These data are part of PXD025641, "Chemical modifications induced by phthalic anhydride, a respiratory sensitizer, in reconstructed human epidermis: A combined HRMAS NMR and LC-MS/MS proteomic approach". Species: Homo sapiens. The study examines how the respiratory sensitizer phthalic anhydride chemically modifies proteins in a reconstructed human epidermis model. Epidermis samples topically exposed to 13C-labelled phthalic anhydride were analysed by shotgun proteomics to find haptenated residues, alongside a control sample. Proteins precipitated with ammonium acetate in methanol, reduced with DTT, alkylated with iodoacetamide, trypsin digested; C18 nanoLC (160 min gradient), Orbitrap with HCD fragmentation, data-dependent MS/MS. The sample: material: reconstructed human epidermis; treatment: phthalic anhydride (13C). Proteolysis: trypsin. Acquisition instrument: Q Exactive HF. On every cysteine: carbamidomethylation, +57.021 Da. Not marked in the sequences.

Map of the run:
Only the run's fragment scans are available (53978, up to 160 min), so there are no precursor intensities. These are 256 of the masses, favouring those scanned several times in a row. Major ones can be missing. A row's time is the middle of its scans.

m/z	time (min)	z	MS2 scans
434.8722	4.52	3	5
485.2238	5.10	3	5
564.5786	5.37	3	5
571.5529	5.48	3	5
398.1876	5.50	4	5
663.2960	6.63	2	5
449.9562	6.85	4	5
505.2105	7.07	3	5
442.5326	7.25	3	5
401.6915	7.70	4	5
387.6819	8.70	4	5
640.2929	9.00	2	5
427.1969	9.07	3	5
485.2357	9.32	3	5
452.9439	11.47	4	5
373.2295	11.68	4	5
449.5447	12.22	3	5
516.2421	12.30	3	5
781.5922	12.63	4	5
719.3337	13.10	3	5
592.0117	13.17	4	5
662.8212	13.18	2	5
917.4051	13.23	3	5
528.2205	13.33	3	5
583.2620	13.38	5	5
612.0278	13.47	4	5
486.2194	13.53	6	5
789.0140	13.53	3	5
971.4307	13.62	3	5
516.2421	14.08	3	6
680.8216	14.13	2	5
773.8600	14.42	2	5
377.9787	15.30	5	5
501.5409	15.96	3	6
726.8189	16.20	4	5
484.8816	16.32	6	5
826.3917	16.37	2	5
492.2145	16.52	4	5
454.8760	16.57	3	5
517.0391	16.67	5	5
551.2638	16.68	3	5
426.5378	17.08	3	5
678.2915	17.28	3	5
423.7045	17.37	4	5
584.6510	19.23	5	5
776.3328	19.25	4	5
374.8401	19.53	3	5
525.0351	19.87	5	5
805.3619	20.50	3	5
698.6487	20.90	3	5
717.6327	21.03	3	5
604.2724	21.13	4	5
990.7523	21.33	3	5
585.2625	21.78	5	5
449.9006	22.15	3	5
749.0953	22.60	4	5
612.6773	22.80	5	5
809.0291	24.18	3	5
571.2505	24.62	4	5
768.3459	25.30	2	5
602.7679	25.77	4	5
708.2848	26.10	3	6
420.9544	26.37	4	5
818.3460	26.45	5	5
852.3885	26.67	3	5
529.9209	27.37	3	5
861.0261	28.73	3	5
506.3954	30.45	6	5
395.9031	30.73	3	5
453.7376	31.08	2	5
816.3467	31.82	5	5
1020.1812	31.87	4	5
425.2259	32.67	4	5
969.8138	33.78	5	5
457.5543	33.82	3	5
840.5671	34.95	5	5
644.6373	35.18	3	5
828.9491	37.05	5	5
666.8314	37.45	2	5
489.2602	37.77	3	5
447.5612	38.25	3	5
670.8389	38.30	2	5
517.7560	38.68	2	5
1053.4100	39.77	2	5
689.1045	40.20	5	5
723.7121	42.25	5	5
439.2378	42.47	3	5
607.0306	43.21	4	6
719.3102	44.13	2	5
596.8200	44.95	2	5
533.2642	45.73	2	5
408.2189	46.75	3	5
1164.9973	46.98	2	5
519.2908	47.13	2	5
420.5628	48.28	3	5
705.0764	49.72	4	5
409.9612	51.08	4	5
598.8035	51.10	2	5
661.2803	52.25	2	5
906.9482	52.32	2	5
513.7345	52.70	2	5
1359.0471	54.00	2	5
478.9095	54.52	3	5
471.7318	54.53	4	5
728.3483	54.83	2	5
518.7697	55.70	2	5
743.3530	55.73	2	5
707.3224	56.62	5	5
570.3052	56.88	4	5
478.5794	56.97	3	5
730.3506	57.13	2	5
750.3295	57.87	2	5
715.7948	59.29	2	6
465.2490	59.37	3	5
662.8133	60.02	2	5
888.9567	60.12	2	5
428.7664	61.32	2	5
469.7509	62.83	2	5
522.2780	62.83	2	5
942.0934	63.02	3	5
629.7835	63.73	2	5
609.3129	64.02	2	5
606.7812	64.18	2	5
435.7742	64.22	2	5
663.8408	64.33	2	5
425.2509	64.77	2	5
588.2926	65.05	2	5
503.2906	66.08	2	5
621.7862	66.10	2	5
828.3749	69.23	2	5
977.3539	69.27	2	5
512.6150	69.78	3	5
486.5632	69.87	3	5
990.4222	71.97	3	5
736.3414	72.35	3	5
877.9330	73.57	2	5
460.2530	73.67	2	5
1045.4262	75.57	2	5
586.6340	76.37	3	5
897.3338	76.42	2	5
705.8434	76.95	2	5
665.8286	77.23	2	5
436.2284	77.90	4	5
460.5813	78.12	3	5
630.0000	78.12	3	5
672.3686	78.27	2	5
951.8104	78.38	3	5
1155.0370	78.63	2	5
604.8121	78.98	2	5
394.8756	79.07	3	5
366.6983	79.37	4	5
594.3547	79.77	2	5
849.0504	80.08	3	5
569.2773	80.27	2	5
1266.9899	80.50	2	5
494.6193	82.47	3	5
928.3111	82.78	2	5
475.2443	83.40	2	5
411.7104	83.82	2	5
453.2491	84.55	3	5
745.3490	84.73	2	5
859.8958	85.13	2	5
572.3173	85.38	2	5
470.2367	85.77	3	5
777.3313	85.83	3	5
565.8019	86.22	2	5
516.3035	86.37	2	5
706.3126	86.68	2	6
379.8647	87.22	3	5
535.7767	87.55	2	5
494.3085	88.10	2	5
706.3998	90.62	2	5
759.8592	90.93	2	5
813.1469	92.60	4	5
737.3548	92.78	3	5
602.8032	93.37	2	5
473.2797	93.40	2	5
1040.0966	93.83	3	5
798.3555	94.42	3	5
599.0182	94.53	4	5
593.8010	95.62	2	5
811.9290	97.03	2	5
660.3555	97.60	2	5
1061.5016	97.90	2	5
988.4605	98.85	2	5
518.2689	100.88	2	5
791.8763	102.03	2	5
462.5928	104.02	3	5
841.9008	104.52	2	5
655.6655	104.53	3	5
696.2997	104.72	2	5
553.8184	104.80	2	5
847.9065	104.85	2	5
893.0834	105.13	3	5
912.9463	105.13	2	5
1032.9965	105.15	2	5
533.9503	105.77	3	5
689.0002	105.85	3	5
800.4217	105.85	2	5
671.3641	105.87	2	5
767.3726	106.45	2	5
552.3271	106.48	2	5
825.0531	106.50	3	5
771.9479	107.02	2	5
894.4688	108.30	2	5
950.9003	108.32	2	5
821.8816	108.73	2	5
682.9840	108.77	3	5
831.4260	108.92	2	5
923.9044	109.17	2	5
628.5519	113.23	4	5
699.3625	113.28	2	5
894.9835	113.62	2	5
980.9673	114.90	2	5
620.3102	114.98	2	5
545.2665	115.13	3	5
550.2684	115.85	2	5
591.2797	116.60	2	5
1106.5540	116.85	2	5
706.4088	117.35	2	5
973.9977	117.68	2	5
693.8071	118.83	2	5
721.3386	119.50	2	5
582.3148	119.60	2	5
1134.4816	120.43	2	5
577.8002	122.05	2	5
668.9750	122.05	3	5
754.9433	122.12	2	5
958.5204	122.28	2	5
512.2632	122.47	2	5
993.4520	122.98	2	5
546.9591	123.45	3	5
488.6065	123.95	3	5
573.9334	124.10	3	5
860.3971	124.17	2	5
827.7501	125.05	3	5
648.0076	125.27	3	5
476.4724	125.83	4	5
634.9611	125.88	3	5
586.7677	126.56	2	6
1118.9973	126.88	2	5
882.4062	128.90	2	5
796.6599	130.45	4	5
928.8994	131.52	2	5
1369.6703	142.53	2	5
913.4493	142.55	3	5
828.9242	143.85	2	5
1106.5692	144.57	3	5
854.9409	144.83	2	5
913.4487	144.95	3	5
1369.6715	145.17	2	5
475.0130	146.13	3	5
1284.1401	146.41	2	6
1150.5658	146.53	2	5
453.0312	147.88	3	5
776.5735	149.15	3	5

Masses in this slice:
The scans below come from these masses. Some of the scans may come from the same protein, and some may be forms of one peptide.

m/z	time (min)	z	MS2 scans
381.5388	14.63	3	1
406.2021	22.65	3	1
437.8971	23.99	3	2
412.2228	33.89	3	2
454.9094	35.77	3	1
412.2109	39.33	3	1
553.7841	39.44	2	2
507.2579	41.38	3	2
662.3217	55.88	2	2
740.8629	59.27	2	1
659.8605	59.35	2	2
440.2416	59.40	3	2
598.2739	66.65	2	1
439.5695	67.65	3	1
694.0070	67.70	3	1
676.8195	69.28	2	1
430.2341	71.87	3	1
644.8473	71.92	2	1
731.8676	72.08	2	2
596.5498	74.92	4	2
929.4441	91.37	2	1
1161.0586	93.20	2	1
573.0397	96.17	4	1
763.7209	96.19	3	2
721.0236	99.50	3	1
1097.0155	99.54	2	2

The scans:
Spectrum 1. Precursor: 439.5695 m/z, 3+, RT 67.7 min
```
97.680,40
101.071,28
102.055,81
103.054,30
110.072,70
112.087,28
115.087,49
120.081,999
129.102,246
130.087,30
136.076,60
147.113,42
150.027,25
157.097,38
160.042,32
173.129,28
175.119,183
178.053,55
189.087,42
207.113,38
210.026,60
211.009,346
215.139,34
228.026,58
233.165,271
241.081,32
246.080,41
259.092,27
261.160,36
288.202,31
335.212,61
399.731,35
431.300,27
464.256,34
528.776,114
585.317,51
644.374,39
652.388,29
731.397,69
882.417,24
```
Call: FLEEEPQLRR, 99%
From: Trichohyalin (TCHH, Q07283)
Explained peaks: {"imm(Q)": 101.071, "imm(E)": 102.055, "imm(R-NH3)": 112.087, "imm(F)": 120.081, "y1": 175.119, "a2": 233.165, "int EE-H2O": 241.081, "int EE": 259.092, "b2": 261.160, "y5^2+": 335.212, "y6^2+": 399.731, "y7^2+": 464.256, "y8^2+": 528.776, "y9^2+": 585.317, "y5-NH3": 652.388}

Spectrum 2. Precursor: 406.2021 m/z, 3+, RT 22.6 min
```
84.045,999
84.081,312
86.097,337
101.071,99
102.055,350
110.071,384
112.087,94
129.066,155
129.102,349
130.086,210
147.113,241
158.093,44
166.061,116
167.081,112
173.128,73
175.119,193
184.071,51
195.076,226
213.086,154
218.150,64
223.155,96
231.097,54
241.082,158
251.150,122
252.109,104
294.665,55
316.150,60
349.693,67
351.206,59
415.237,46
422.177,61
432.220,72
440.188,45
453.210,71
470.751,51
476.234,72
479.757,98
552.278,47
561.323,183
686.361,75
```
Call: EEEQLRQER, 99%
From: Trichohyalin (TCHH, Q07283)
Explained peaks: {"imm(E-H2O)": 84.045, "imm(L/I)": 86.097, "imm(Q)": 101.071, "a1": 102.055, "imm(R-NH3)": 112.087, "y1-NH3": 158.093, "y1": 175.119, "a2": 231.097, "b2-H2O": 241.082, "y4^2+": 294.665, "y5^2+": 351.206, "y6^2+": 415.237, "y3": 432.220, "y7-H2O^2+": 470.751, "y7^2+": 479.757}

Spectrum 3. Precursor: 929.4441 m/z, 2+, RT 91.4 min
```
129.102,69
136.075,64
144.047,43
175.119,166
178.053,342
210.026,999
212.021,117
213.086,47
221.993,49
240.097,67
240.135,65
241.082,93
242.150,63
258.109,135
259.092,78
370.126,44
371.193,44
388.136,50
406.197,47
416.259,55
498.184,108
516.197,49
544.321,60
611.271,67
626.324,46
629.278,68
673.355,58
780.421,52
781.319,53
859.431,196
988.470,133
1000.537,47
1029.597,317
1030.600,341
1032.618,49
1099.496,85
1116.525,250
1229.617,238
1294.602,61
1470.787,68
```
Call: EEEQLLQEGEEQQLR, 99%
From: Trichohyalin (TCHH, Q07283)
Explained peaks: {"y1": 175.119, "b2-H2O": 241.082, "b2": 259.092, "b3-H2O": 370.126, "int EQL": 371.193, "b3": 388.136, "y3": 416.259, "b4-H2O": 498.184, "b4": 516.197, "y4": 544.321, "b5-H2O": 611.271, "b5": 629.278, "y5": 673.355, "y7": 859.431, "y8": 988.470, "y9-NH3": 1099.496, "y9": 1116.525, "y10": 1229.617}

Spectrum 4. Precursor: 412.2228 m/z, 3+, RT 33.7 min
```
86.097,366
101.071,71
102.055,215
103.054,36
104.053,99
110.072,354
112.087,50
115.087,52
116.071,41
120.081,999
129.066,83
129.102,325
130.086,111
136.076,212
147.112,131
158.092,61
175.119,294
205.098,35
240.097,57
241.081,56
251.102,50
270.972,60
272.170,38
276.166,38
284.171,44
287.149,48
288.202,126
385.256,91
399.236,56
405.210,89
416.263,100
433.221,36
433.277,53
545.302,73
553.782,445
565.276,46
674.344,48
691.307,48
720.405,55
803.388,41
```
Call: KFREEEQLR, 99%
From: Trichohyalin (TCHH, Q07283)
Explained peaks: {"imm(L/I)": 86.097, "imm(Q)": 101.071, "imm(E)": 102.055, "imm(R-NH3)": 112.087, "imm(F)": 120.081, "y1-NH3": 158.092, "y1": 175.119, "y2": 288.202, "y3-NH3": 399.236, "y3": 416.263, "int FRE": 433.221, "y4": 545.302, "y8^2+": 553.782, "y5": 674.344, "y6": 803.388}

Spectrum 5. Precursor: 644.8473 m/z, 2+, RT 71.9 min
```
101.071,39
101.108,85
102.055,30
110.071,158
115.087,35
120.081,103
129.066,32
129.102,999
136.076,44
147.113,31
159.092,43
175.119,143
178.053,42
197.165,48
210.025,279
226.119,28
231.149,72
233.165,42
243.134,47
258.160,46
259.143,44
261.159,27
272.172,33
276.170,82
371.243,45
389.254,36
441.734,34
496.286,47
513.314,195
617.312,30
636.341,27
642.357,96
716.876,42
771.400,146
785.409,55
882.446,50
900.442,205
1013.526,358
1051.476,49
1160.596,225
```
Call: KFLEEEPQLR, 99%
From: Trichohyalin (TCHH, Q07283)
Explained peaks: {"imm(Q)": 101.071, "a1": 101.108, "imm(E)": 102.055, "imm(F)": 120.081, "y1": 175.119, "int PQ": 226.119, "int FL-CO": 233.165, "int LE": 243.134, "b2-H2O": 258.160, "b2-NH3": 259.143, "int FL": 261.159, "b2": 276.170, "b3-H2O": 371.243, "b3": 389.254, "y4-NH3": 496.286, "y4": 513.314, "precursor-NH3^2+": 636.341, "y5": 642.357, "y6": 771.400, "y7": 900.442, "y8": 1013.526, "y9": 1160.596}

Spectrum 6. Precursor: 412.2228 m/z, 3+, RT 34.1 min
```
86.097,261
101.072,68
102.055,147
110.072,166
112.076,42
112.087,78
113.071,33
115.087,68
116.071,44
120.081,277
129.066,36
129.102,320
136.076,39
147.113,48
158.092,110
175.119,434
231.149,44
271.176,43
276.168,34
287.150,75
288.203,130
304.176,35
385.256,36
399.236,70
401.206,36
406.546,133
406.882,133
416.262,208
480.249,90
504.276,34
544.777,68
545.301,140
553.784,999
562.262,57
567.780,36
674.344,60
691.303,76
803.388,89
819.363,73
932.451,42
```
Same precursor as scan 4 and at about the same time. The peaks in common include scan 4's y1, y2, y3, y4, y5, y6 and y8^2+.
Call: KFREEEQLR, 99%
From: Trichohyalin (TCHH, Q07283)
Explained peaks: {"imm(L/I)": 86.097, "imm(Q)": 101.072, "imm(E)": 102.055, "imm(R-NH3)": 112.087, "imm(F)": 120.081, "y1-NH3": 158.092, "y1": 175.119, "y2-NH3": 271.176, "b2": 276.168, "y2": 288.203, "int FR": 304.176, "y3-NH3": 399.236, "precursor-NH3^3+": 406.546, "precursor-NH3^3+ M+1": 406.882, "y3": 416.262, "y7^2+": 480.249, "y8-H2O^2+": 544.777, "y4": 545.301, "y8^2+": 553.784, "int FREE": 562.262, "y5": 674.344, "y6": 803.388}

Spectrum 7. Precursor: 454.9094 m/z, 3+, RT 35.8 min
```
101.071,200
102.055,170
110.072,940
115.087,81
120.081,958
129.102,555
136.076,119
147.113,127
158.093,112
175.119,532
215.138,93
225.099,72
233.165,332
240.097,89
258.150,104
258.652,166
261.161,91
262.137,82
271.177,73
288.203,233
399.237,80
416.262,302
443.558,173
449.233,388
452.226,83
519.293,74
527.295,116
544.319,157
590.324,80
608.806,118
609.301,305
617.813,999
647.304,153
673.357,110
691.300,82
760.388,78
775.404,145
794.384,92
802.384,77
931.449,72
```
Call: KFREEEQQLR, 99%
From: Trichohyalin (TCHH, Q07283)
Explained peaks: {"imm(Q)": 101.071, "imm(E)": 102.055, "imm(F)": 120.081, "y1-NH3": 158.093, "y1": 175.119, "y2-NH3": 271.177, "y2": 288.203, "y3-NH3": 399.237, "y3": 416.262, "precursor-NH3^3+": 449.233, "y4-NH3": 527.295, "y4": 544.319, "y9-H2O^2+": 608.806, "y9-NH3^2+": 609.301, "y9^2+": 617.813, "y5": 673.357, "y7": 931.449}

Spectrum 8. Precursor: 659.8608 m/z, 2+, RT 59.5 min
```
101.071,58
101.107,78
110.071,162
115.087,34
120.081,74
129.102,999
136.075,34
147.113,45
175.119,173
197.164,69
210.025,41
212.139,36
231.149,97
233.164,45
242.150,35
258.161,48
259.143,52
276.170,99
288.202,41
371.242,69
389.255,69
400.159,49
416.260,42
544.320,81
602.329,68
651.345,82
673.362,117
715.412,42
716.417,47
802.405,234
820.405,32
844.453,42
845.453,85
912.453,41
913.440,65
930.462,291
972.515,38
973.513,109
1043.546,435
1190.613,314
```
Call: KFLQEEQQLR, 99%
From: Trichohyalin (TCHH, Q07283)
Explained peaks: {"imm(Q)": 101.071, "a1": 101.107, "imm(F)": 120.081, "y1": 175.119, "int LQ": 242.150, "b2-H2O": 258.161, "b2-NH3": 259.143, "b2": 276.170, "y2": 288.202, "b3-H2O": 371.242, "b3": 389.255, "y3": 416.260, "y4": 544.320, "precursor-NH3^2+": 651.345, "y5": 673.362, "y6": 802.405, "y7-H2O": 912.453, "y7-NH3": 913.440, "y7": 930.462, "y8": 1043.546, "y9": 1190.613}

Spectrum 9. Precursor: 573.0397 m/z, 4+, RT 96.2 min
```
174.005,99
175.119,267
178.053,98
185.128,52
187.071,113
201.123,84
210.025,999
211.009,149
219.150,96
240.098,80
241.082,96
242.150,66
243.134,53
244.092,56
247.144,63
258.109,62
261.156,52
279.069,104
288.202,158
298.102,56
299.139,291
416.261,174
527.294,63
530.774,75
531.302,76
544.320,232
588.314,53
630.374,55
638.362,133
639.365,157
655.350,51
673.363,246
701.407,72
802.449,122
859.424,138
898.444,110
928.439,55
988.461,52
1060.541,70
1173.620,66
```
Compared with scan 3, this peptide measures about 431.26 Da heavier. The peaks in common include scan 3's y1, y3, y4, y5, y7 and y8. Shifted by that mass: scan 3's b5 to 1060.541 (b8 here).
Call: KFREEEQLLQEGEEQQLR, 90%
From: Trichohyalin (TCHH, Q07283)
Explained peaks: {"y1": 175.119, "y2": 288.202, "y3": 416.261, "y4-NH3": 527.294, "b8^2+": 530.774, "y4": 544.320, "y5-H2O": 655.350, "y5": 673.363, "y7": 859.424, "b15-H2O^2+": 928.439, "y8": 988.461, "b8": 1060.541, "b9": 1173.620}

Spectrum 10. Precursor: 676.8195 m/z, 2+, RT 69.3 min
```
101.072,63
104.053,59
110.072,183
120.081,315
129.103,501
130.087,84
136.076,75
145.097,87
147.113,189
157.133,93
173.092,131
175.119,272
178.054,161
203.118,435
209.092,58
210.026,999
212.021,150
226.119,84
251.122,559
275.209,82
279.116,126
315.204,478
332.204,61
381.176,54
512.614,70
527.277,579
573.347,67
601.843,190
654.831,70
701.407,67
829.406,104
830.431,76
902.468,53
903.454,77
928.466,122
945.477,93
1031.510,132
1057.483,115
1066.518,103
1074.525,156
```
Call: FMEDEQQLR[Deamidated]R, 90%
From: Trichohyalin (TCHH, Q07283)
Explained peaks: {"imm(Q)": 101.072, "imm(M)": 104.053, "imm(F)": 120.081, "y1": 175.119, "a2": 251.122, "b2": 279.116, "y2": 332.204, "y4": 573.347, "y5": 701.407, "y7": 945.477, "y8-NH3": 1057.483, "y8": 1074.525}

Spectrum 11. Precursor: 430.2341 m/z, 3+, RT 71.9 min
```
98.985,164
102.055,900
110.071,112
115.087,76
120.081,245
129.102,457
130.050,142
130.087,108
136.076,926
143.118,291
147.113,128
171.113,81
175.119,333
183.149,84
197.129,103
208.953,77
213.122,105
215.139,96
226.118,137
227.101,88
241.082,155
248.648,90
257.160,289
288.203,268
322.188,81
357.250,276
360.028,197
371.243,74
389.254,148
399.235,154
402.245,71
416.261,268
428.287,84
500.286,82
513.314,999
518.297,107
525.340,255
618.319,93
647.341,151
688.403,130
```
Same neutral mass as scan 5, in a different charge state and at about the same time. Recurring here: that scan's b3, y1 and y4.
Call: KFLEEEPQLR, 99%
From: Trichohyalin (TCHH, Q07283)
Explained peaks: {"imm(E)": 102.055, "imm(F)": 120.081, "y1": 175.119, "y4-NH3^2+": 248.648, "y4^2+": 257.160, "y2": 288.203, "b3-H2O": 371.243, "b3": 389.254, "y3-NH3": 399.235, "y3": 416.261, "b4-H2O": 500.286, "y4": 513.314, "b4": 518.297, "b5": 647.341}

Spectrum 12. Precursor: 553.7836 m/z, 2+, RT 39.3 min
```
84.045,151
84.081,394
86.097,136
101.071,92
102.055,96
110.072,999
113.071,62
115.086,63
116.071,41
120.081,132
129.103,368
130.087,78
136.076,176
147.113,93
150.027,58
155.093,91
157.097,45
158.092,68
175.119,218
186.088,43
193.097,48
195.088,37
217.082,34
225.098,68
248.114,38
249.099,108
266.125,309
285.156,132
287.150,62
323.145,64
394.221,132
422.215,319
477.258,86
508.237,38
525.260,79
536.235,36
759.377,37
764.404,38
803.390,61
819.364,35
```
Call: FREEEQLR, 90%
From: Trichohyalin (TCHH, Q07283)
Explained peaks: {"imm(E-H2O)": 84.045, "imm(L/I)": 86.097, "imm(Q)": 101.071, "imm(E)": 102.055, "imm(F)": 120.081, "y1-NH3": 158.092, "y1": 175.119, "b2-NH3": 287.150, "y6": 803.390, "b6": 819.364}

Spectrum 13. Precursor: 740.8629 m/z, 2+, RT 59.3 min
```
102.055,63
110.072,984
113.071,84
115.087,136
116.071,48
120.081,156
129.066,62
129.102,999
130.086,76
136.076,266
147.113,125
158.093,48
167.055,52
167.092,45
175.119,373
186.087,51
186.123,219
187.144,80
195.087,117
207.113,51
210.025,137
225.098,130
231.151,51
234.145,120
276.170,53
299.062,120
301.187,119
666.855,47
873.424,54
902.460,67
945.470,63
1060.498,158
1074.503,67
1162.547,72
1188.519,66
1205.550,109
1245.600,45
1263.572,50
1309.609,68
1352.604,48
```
Relative to scan 10, this peptide measures about 128.09 Da heavier. The peaks in common include scan 10's y1, y7 and y8.
Call: KFMEDEQQLR[Deamidated]R, 85%
From: Trichohyalin (TCHH, Q07283)
Explained peaks: {"imm(E)": 102.055, "imm(F)": 120.081, "y1-NH3": 158.093, "y1": 175.119, "b2": 276.170, "y7": 945.470, "y8": 1074.503, "y9-NH3": 1188.519, "y9": 1205.550, "y10": 1352.604}

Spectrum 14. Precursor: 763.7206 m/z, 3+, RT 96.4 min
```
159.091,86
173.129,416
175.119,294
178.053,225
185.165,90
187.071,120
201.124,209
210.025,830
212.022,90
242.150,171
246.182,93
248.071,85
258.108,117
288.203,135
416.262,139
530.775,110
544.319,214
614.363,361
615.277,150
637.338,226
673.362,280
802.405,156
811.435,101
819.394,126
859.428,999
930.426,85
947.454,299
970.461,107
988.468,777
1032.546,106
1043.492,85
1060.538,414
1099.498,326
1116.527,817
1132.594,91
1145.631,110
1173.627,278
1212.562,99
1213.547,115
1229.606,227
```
The same neutral mass as scan 9, in a different charge state and at about the same time. Recurring here: scan 9's b9, y1, y2, y3, y4, y5, y7 and y8.
Call: KFREEEQLLQEGEEQQLR, 99%
From: Trichohyalin (TCHH, Q07283)
Explained peaks: {"y1": 175.119, "int EG": 187.071, "int QL": 242.150, "int EQ": 258.108, "y2": 288.203, "y3": 416.262, "b8^2+": 530.775, "y4": 544.319, "y5": 673.362, "y6": 802.405, "b6": 819.394, "y7": 859.428, "b7-NH3": 930.426, "b7": 947.454, "y8-H2O": 970.461, "y8": 988.468, "a8": 1032.546, "b8": 1060.538, "y9-NH3": 1099.498, "y9": 1116.527, "a9": 1145.631, "b9": 1173.627, "y10": 1229.606}

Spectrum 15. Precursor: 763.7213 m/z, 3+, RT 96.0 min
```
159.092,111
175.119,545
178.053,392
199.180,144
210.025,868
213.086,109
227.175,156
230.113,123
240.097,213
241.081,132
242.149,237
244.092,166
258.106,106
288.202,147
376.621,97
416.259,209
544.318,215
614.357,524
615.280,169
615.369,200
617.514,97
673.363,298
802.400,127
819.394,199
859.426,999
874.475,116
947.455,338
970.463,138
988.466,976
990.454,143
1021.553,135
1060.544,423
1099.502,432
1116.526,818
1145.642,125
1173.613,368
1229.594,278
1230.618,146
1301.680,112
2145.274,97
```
Same precursor as scan 14 and at about the same time. Shared peaks include scan 14's y3, y4, y5, y6, y7, y8, y9 and y10.
Call: KFREEEQLLQEGEEQQLR, 99%
From: Trichohyalin (TCHH, Q07283)
Explained peaks: {"y1": 175.119, "int LL-CO": 199.180, "int LL": 227.175, "int EQ-CO": 230.113, "int EQ-H2O": 240.097, "int QL": 242.149, "int EQ": 258.106, "y2": 288.202, "y3": 416.259, "y4": 544.318, "y5": 673.363, "y6": 802.400, "b6": 819.394, "y7": 859.426, "b7": 947.455, "y8-H2O": 970.463, "y8": 988.466, "b8": 1060.544, "y9-NH3": 1099.502, "y9": 1116.526, "b9": 1173.613, "y10": 1229.594, "b10": 1301.680}

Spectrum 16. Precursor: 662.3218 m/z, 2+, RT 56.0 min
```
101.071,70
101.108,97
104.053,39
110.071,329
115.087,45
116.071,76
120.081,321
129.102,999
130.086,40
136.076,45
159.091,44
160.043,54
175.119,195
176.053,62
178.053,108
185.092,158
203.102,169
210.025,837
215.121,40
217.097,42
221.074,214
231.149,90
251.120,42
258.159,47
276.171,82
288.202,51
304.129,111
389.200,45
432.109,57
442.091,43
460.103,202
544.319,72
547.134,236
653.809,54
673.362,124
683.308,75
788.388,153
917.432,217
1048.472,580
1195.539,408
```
Compared with scan 13, this peptide measures about 157.08 Da lighter. Recurring here: that scan's b2 and y1. Shifted by that mass: scan 13's y7 to 788.388 (y6 here), y8 to 917.432 (y7 here), y9 to 1048.472 (y8 here), y10 to 1195.539 (y9 here).
Call: KFMEDEQQLR, 99%
From: Trichohyalin (TCHH, Q07283)
Explained peaks: {"imm(Q)": 101.071, "a1": 101.108, "imm(M)": 104.053, "imm(F)": 120.081, "y1": 175.119, "b2-H2O": 258.159, "b2": 276.171, "y2": 288.202, "b3-H2O": 389.200, "y4": 544.319, "precursor-NH3^2+": 653.809, "y5": 673.362, "y6": 788.388, "y7": 917.432, "y8": 1048.472, "y9": 1195.539}

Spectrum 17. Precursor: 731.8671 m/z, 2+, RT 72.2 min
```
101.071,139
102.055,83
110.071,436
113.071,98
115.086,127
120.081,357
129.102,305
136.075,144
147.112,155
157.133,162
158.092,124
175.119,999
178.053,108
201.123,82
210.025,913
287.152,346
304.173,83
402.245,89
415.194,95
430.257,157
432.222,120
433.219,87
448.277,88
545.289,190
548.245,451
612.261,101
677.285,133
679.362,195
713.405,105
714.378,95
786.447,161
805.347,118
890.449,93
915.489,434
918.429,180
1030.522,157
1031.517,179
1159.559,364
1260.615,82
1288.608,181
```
Call: FREDEQLLQER, 99%
From: Trichohyalin (TCHH, Q07283)
Explained peaks: {"imm(Q)": 101.071, "imm(E)": 102.055, "imm(F)": 120.081, "y1-NH3": 158.092, "y1": 175.119, "b2-NH3": 287.152, "b2": 304.173, "y3-NH3": 415.194, "y3": 432.222, "b3": 433.219, "b4": 548.245, "b5": 677.285, "y6": 786.447, "b6": 805.347, "y7": 915.489, "b7": 918.429, "y8": 1030.522, "b8": 1031.517, "b9": 1159.559, "a10": 1260.615, "b10": 1288.608}

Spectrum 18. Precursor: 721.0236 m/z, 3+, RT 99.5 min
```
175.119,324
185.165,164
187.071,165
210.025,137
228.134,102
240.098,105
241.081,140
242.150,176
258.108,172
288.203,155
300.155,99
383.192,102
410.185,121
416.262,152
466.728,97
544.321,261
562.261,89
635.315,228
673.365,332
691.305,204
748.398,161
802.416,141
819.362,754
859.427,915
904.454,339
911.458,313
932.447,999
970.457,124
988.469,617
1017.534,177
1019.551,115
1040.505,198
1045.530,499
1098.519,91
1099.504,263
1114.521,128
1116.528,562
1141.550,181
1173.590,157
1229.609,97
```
Compared with scan 9, this peptide measures about 128.08 Da lighter. Shared peaks include scan 9's y1, y2, y3, y4, y5, y7 and y8. Moved by the same mass, divided by the ion's charge: scan 9's b8 to 932.447 (b7 here), b8^2+ to 466.728 (b7^2+ here), b9 to 1045.530 (b8 here).
Call: FREEEQLLQEGEEQQLR, 99%
From: Trichohyalin (TCHH, Q07283)
Explained peaks: {"y1": 175.119, "int EG": 187.071, "int EQ-H2O": 240.098, "int QL": 242.150, "int EQ": 258.108, "y2": 288.203, "b6^2+": 410.185, "y3": 416.262, "b7^2+": 466.728, "y4": 544.321, "b4": 562.261, "y5": 673.365, "b5": 691.305, "b6": 819.362, "y7": 859.427, "a7": 904.454, "b7": 932.447, "y8-H2O": 970.457, "y8": 988.469, "a8": 1017.534, "b8": 1045.530, "y9-H2O": 1098.519, "y9-NH3": 1099.504, "y9": 1116.528, "b9": 1173.590, "y10": 1229.609}

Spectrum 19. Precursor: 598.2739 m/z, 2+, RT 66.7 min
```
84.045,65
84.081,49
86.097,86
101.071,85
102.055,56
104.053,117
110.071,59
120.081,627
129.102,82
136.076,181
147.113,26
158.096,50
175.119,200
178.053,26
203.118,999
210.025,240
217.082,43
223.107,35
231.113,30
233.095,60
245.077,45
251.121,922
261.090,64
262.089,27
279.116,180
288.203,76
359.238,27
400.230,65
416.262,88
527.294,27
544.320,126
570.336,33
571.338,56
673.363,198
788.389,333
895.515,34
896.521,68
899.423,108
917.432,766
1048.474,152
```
Relative to scan 16, the neutral mass is about 128.10 Da lighter. The peaks in common include scan 16's y1, y2, y4, y5, y6, y7 and y8.
Call: FMEDEQQLR, 99%
From: Trichohyalin (TCHH, Q07283)
Explained peaks: {"imm(E-H2O)": 84.045, "imm(L/I)": 86.097, "imm(Q)": 101.071, "imm(E)": 102.055, "imm(M)": 104.053, "imm(F)": 120.081, "y1": 175.119, "int ED-CO": 217.082, "int ME-CO": 233.095, "int ED": 245.077, "a2": 251.121, "int ME": 261.090, "b2": 279.116, "y2": 288.203, "y3": 416.262, "y4-NH3": 527.294, "y4": 544.320, "y5": 673.363, "y6": 788.389, "y7-H2O": 899.423, "y7": 917.432, "y8": 1048.474}

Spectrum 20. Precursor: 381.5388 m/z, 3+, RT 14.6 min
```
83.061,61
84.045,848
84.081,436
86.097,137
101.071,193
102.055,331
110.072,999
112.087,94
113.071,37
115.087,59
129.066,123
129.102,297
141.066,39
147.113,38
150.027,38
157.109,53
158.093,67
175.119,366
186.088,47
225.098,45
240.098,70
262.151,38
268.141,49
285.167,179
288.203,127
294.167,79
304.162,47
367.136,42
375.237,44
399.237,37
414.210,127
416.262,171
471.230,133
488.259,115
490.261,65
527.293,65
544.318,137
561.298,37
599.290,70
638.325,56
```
Call: RQEGQQQLR, 99%
From: Trichohyalin (TCHH, Q07283)
Explained peaks: {"imm(E-H2O)": 84.045, "imm(L/I)": 86.097, "imm(Q)": 101.071, "imm(E)": 102.055, "imm(R-NH3)": 112.087, "y1-H2O": 157.109, "y1-NH3": 158.093, "y1": 175.119, "b2-NH3": 268.141, "b2": 285.167, "y2": 288.203, "y3-NH3": 399.237, "b3": 414.210, "y3": 416.262, "b4": 471.230, "y4-NH3": 527.293, "y4": 544.318, "b5": 599.290}

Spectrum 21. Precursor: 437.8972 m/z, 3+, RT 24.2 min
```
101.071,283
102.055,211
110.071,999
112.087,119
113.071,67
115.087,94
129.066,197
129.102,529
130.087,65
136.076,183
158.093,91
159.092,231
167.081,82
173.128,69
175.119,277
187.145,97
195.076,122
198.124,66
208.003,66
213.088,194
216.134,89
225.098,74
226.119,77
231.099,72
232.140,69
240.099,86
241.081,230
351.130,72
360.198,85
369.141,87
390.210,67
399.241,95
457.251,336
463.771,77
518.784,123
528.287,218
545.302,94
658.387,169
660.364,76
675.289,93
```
Call: EEQQLRPQQR, 90%
From: Trichohyalin (TCHH, Q07283)
Explained peaks: {"imm(Q)": 101.071, "a1": 102.055, "imm(R-NH3)": 112.087, "y1-NH3": 158.093, "y1": 175.119, "a2": 231.099, "b2-H2O": 241.081, "b3-H2O": 369.141, "y6^2+": 399.241, "y8-NH3^2+": 518.784, "y4": 528.287}

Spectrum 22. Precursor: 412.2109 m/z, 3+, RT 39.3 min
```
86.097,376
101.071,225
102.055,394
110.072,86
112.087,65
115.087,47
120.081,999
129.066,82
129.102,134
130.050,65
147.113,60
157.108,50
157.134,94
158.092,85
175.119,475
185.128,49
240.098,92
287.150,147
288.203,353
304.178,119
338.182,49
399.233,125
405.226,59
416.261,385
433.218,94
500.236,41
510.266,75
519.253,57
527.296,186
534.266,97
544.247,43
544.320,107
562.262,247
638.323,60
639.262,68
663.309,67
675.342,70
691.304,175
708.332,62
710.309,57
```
Relative to scan 7, this peptide measures about 128.10 Da lighter. The peaks in common include that scan's y1, y2, y3 and y4.
Call: FREEEQQLR, 99%
From: Trichohyalin (TCHH, Q07283)
Explained peaks: {"imm(L/I)": 86.097, "imm(Q)": 101.071, "imm(E)": 102.055, "imm(R-NH3)": 112.087, "imm(F)": 120.081, "y1-H2O": 157.108, "y1-NH3": 158.092, "y1": 175.119, "b2-NH3": 287.150, "y2": 288.203, "b2": 304.178, "y3-NH3": 399.233, "a3": 405.226, "y3": 416.261, "b3": 433.218, "y4-NH3": 527.296, "a4": 534.266, "b4-H2O": 544.247, "y4": 544.320, "b4": 562.262, "a5": 663.309, "b5": 691.304}

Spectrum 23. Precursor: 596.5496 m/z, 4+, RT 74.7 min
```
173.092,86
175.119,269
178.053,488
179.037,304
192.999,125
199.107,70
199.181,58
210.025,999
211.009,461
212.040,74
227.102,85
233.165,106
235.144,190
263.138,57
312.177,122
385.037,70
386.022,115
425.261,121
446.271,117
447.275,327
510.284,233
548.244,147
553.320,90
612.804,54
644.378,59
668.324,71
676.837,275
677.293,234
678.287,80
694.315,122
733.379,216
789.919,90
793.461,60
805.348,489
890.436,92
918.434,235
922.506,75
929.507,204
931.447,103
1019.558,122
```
Compared with scan 17, this peptide measures about 920.45 Da heavier. Recurring here: scan 17's b4, b5, b6, b7 and y1.
Call: FREDEQLLQEREEQQLHR, 99%
From: Trichohyalin (TCHH, Q07283)
Explained peaks: {"y1": 175.119, "y2": 312.177, "y3": 425.261, "b4": 548.244, "y4": 553.320, "y9^2+": 612.804, "y10-NH3^2+": 668.324, "y10^2+": 676.837, "b5": 677.293, "y11^2+": 733.379, "y12^2+": 789.919, "b6": 805.348, "a7": 890.436, "b7": 918.434}

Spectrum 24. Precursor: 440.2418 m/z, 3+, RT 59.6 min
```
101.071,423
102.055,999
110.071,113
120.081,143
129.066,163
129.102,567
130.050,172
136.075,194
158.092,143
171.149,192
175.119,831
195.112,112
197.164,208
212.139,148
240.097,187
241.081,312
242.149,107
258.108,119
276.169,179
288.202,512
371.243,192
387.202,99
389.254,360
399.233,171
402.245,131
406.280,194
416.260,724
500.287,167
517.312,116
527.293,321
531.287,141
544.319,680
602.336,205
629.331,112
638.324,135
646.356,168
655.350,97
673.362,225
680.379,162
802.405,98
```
Same neutral mass as scan 8, in a different charge state and at about the same time. Recurring here: scan 8's b2, b3, y1, y2, y3, y4, y5 and y6.
Call: KFLQEEQQLR, 99%
From: Trichohyalin (TCHH, Q07283)
Explained peaks: {"imm(Q)": 101.071, "imm(E)": 102.055, "imm(F)": 120.081, "y1-NH3": 158.092, "y1": 175.119, "int QE-H2O": 240.097, "int LQ": 242.149, "int QE": 258.108, "b2": 276.169, "y2": 288.202, "b3-H2O": 371.243, "b3": 389.254, "y3-NH3": 399.233, "y3": 416.260, "b4-NH3": 500.287, "b4": 517.312, "y4-NH3": 527.293, "y4": 544.319, "b5-NH3": 629.331, "b5": 646.356, "y5-H2O": 655.350, "y5": 673.362, "y6": 802.405}

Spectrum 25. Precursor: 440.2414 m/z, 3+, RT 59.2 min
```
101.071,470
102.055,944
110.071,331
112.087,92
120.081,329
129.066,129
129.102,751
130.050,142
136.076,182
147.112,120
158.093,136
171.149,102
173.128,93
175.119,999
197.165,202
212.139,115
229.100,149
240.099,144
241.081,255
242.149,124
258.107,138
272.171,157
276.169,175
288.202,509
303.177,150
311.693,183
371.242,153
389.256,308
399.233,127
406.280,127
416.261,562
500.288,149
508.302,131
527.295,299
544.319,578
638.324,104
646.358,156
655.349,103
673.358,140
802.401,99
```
The same precursor as scan 24 and at about the same time. Shared peaks include scan 24's b3, b5, y1, y2, y3, y4, y5 and y6.
Call: KFLQEEQQLR, 99%
From: Trichohyalin (TCHH, Q07283)
Explained peaks: {"imm(Q)": 101.071, "imm(E)": 102.055, "imm(R-NH3)": 112.087, "imm(F)": 120.081, "y1-NH3": 158.093, "y1": 175.119, "int QE-H2O": 240.099, "int LQ": 242.149, "int QE": 258.107, "b2": 276.169, "y2": 288.202, "b3-H2O": 371.242, "b3": 389.256, "y3-NH3": 399.233, "y3": 416.261, "b4-NH3": 500.288, "y4-NH3": 527.295, "y4": 544.319, "b5": 646.358, "y5-H2O": 655.349, "y5": 673.358, "y6": 802.401}

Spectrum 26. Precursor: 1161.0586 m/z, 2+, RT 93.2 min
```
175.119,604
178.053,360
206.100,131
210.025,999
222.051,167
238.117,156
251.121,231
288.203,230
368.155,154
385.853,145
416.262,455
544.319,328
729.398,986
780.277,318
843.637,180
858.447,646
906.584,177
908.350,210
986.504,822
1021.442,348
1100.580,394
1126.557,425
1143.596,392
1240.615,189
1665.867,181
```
Call: FMEDEQQLRRQ[Deamidated]EGQQQLR at M+1, 50% / FMEDEQQ[Deamidated]LRRQEGQQQLR at M+1, 10% / FMEDEQQLRRQEGQQQLR at M+2, 10% / FMEDEQQLRRQEGQ[Deamidated]QQLR at M+1, 5%
From: Trichohyalin (TCHH, Q07283), if the peptide is right
Explained peaks, assuming the first: {"y1": 175.119, "a2": 251.121, "y2": 288.203, "y3": 416.262, "y4": 544.319, "y6": 729.398, "b6": 780.277, "y7": 858.447, "b7": 908.350, "b8": 1021.442, "y9-NH3": 1126.557, "y9": 1143.596}

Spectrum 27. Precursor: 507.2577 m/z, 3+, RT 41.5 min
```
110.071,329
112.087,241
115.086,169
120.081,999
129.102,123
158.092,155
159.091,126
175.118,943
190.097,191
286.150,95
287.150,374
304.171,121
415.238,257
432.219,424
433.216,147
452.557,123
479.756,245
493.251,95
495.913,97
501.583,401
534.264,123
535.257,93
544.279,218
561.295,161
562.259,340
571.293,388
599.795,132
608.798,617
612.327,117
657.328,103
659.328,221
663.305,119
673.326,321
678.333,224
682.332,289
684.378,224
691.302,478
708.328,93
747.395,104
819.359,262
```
Compared with scan 2, this peptide measures about 303.17 Da heavier. Recurring here: scan 2's y1, y3, y6^2+ and y7^2+.
Call: FREEEQLRQER, 99%
From: Trichohyalin (TCHH, Q07283)
Explained peaks: {"imm(R-NH3)": 112.087, "imm(F)": 120.081, "y1-NH3": 158.092, "y1": 175.118, "y2-H2O": 286.150, "b2-NH3": 287.150, "b2": 304.171, "y6^2+": 415.238, "y3": 432.219, "b3": 433.216, "y7^2+": 479.756, "precursor-NH3^3+": 501.583, "a4": 534.264, "y8^2+": 544.279, "b4": 562.259, "y4-NH3": 571.293, "b9-H2O^2+": 599.795, "b9^2+": 608.798, "a5": 663.305, "b10^2+": 673.326, "y10-NH3^2+": 678.333, "y5-NH3": 684.378, "b5": 691.302, "b6": 819.359}

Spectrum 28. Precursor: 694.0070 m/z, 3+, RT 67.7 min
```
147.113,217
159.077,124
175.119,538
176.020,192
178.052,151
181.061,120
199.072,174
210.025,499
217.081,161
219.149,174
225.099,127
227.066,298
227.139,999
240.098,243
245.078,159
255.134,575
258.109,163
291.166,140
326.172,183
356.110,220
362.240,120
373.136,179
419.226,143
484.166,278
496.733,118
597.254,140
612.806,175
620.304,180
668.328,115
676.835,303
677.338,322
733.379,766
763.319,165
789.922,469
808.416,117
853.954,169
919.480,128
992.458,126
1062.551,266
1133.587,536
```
Against scan 23, the neutral mass is about 303.17 Da lighter. The peaks in common include that scan's y1, y9^2+, y10^2+, y11^2+ and y12^2+. Moved by the same mass: scan 23's b4 to 245.078 (b2 here).
Call: EDEQLLQEREEQQLHR, 90%
From: Trichohyalin (TCHH, Q07283)
Explained peaks: {"y1": 175.119, "a2": 217.081, "b2-H2O": 227.066, "b2": 245.078, "b3-H2O": 356.110, "int DEQ": 373.136, "b4-H2O": 484.166, "b5-H2O": 597.254, "y9^2+": 612.806, "y10-NH3^2+": 668.328, "y10^2+": 676.835, "y10^2+ M+1": 677.338, "y11^2+": 733.379, "y12^2+": 789.922, "y13^2+": 853.954}

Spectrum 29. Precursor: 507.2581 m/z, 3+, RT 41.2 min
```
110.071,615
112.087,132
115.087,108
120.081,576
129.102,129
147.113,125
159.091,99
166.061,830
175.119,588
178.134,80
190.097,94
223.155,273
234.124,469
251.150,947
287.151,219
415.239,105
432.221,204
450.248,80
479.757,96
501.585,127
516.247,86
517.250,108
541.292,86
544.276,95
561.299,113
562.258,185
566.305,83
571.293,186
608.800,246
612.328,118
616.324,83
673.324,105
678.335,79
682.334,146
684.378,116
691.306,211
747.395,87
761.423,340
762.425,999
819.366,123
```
The same precursor as scan 27 and at about the same time. The peaks in common include scan 27's b6, b9^2+, b10^2+, y1, y3, y6^2+, y7^2+ and y8^2+.
Call: FREEEQLRQER, 99%
From: Trichohyalin (TCHH, Q07283)
Explained peaks: {"imm(R-NH3)": 112.087, "imm(F)": 120.081, "y1": 175.119, "b2-NH3": 287.151, "y6^2+": 415.239, "y3": 432.221, "y7^2+": 479.757, "precursor-NH3^3+": 501.585, "y8^2+": 544.276, "b4": 562.258, "y4-NH3": 571.293, "b9^2+": 608.800, "b10^2+": 673.324, "y10-NH3^2+": 678.335, "y5-NH3": 684.378, "b5": 691.306, "b6": 819.366}

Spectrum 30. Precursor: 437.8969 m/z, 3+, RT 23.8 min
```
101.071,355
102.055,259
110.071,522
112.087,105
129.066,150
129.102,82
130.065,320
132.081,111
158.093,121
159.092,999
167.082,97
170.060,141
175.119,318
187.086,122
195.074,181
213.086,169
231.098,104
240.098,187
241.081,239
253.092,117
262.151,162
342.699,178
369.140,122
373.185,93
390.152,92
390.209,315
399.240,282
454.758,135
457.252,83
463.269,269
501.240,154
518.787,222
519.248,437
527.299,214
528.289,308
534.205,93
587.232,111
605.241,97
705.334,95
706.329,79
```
The same precursor as scan 21 and at about the same time. Shared peaks include that scan's y1, y4 and y6^2+.
Call: EEQQLRPQQR, 99%
From: Trichohyalin (TCHH, Q07283)
Explained peaks: {"imm(Q)": 101.071, "a1": 102.055, "imm(R-NH3)": 112.087, "y1-NH3": 158.093, "y1": 175.119, "a2": 231.098, "b2-H2O": 241.081, "y5^2+": 342.699, "b3-H2O": 369.140, "y6^2+": 399.240, "y7-NH3^2+": 454.758, "y7^2+": 463.269, "y8-NH3^2+": 518.787, "y8^2+": 527.299, "y4": 528.289}

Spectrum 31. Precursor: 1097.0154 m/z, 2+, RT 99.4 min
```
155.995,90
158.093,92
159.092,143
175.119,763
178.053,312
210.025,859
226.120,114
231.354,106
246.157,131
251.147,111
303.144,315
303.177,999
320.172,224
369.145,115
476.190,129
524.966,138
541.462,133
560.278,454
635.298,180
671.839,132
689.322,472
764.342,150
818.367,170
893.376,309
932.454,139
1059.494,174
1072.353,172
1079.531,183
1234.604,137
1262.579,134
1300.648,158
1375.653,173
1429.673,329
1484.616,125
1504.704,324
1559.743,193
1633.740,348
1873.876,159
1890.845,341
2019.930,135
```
Call: YRWEEEQLQLEEQEQR, 99%
From: Trichohyalin (TCHH, Q07283)
Explained peaks: {"y1-NH3": 158.093, "imm(W)": 159.092, "y1": 175.119, "b2-NH3": 303.144, "y2": 303.177, "b2": 320.172, "y4": 560.278, "b4": 635.298, "y5": 689.322, "b5": 764.342, "y6": 818.367, "b6": 893.376, "y8": 1059.494, "b9": 1262.579, "y10": 1300.648, "b10": 1375.653, "y11": 1429.673, "b11": 1504.704, "b12": 1633.740, "y14": 1873.876, "b14": 1890.845}

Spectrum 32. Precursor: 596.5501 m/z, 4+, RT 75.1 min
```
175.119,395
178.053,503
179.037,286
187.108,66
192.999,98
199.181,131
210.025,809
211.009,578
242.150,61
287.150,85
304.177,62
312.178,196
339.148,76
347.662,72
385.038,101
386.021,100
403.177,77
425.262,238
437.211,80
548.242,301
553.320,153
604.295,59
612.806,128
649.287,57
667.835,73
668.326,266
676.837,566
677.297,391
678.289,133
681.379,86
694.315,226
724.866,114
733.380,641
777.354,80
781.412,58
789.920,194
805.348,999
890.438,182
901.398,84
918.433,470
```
Same precursor as scan 23 and at about the same time. The peaks in common include scan 23's y1, y2, y3, y4, y9^2+, y10^2+, y11^2+ and y12^2+.
Call: FREDEQLLQEREEQQLHR, 99%
From: Trichohyalin (TCHH, Q07283)
Explained peaks: {"y1": 175.119, "int QL": 242.150, "b2-NH3": 287.150, "b2": 304.177, "y2": 312.178, "b5^2+": 339.148, "b6^2+": 403.177, "y3": 425.262, "b4": 548.242, "y4": 553.320, "y9-NH3^2+": 604.295, "y9^2+": 612.806, "y10-H2O^2+": 667.835, "y10-NH3^2+": 668.326, "y10^2+": 676.837, "y5": 681.379, "y11-NH3^2+": 724.866, "y11^2+": 733.380, "a6": 777.354, "y12-NH3^2+": 781.412, "y12^2+": 789.920, "b6": 805.348, "a7": 890.438, "b7-NH3": 901.398, "b7": 918.433}

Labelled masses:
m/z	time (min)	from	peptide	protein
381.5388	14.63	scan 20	RQEGQQQLR	TCHH
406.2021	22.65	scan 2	EEEQLRQER	TCHH
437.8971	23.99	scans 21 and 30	EEQQLRPQQR	TCHH
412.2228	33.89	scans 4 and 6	KFREEEQLR	TCHH
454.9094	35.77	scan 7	KFREEEQQLR	TCHH
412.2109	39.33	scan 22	FREEEQQLR	TCHH
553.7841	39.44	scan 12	FREEEQLR	TCHH
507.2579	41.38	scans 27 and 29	FREEEQLRQER	TCHH
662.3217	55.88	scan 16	KFMEDEQQLR	TCHH
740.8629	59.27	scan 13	KFMEDEQQLR[Deamidated]R	TCHH
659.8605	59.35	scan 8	KFLQEEQQLR	TCHH
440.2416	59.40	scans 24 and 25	KFLQEEQQLR	TCHH
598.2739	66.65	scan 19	FMEDEQQLR	TCHH
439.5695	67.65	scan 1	FLEEEPQLRR	TCHH
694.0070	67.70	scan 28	EDEQLLQEREEQQLHR	TCHH
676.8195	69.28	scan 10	FMEDEQQLR[Deamidated]R	TCHH
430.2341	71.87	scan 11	KFLEEEPQLR	TCHH
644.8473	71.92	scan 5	KFLEEEPQLR	TCHH
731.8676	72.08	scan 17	FREDEQLLQER	TCHH
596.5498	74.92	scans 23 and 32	FREDEQLLQEREEQQLHR	TCHH
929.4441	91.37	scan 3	EEEQLLQEGEEQQLR	TCHH
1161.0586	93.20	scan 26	FMEDEQQLRRQ[Deamidated]EGQQQLR at M+1 (uncertain)	TCHH, if the peptide is right
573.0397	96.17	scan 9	KFREEEQLLQEGEEQQLR	TCHH
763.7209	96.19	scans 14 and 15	KFREEEQLLQEGEEQQLR	TCHH
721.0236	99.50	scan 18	FREEEQLLQEGEEQQLR	TCHH
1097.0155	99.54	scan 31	YRWEEEQLQLEEQEQR	TCHH

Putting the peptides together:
- Scans 1, 2, 3, 4, 5, 6, 7, 8, 9, 10, 11, 12, 13, 14, 15, 16, 17, 18, 19, 20, 21, 22, 23, 24, 25, 27, 28, 29, 30, 31 and 32: 22 peptides of Trichohyalin (TCHH, Q07283). These scans cover residues 1532-1541, 1556-1567, 1596-1614, 1621-1638, 1644-1654, 1668-1685, 1692-1701, 1808-1817 and 1821-1836 of its 1943 residues. Scan 26 may belong here too.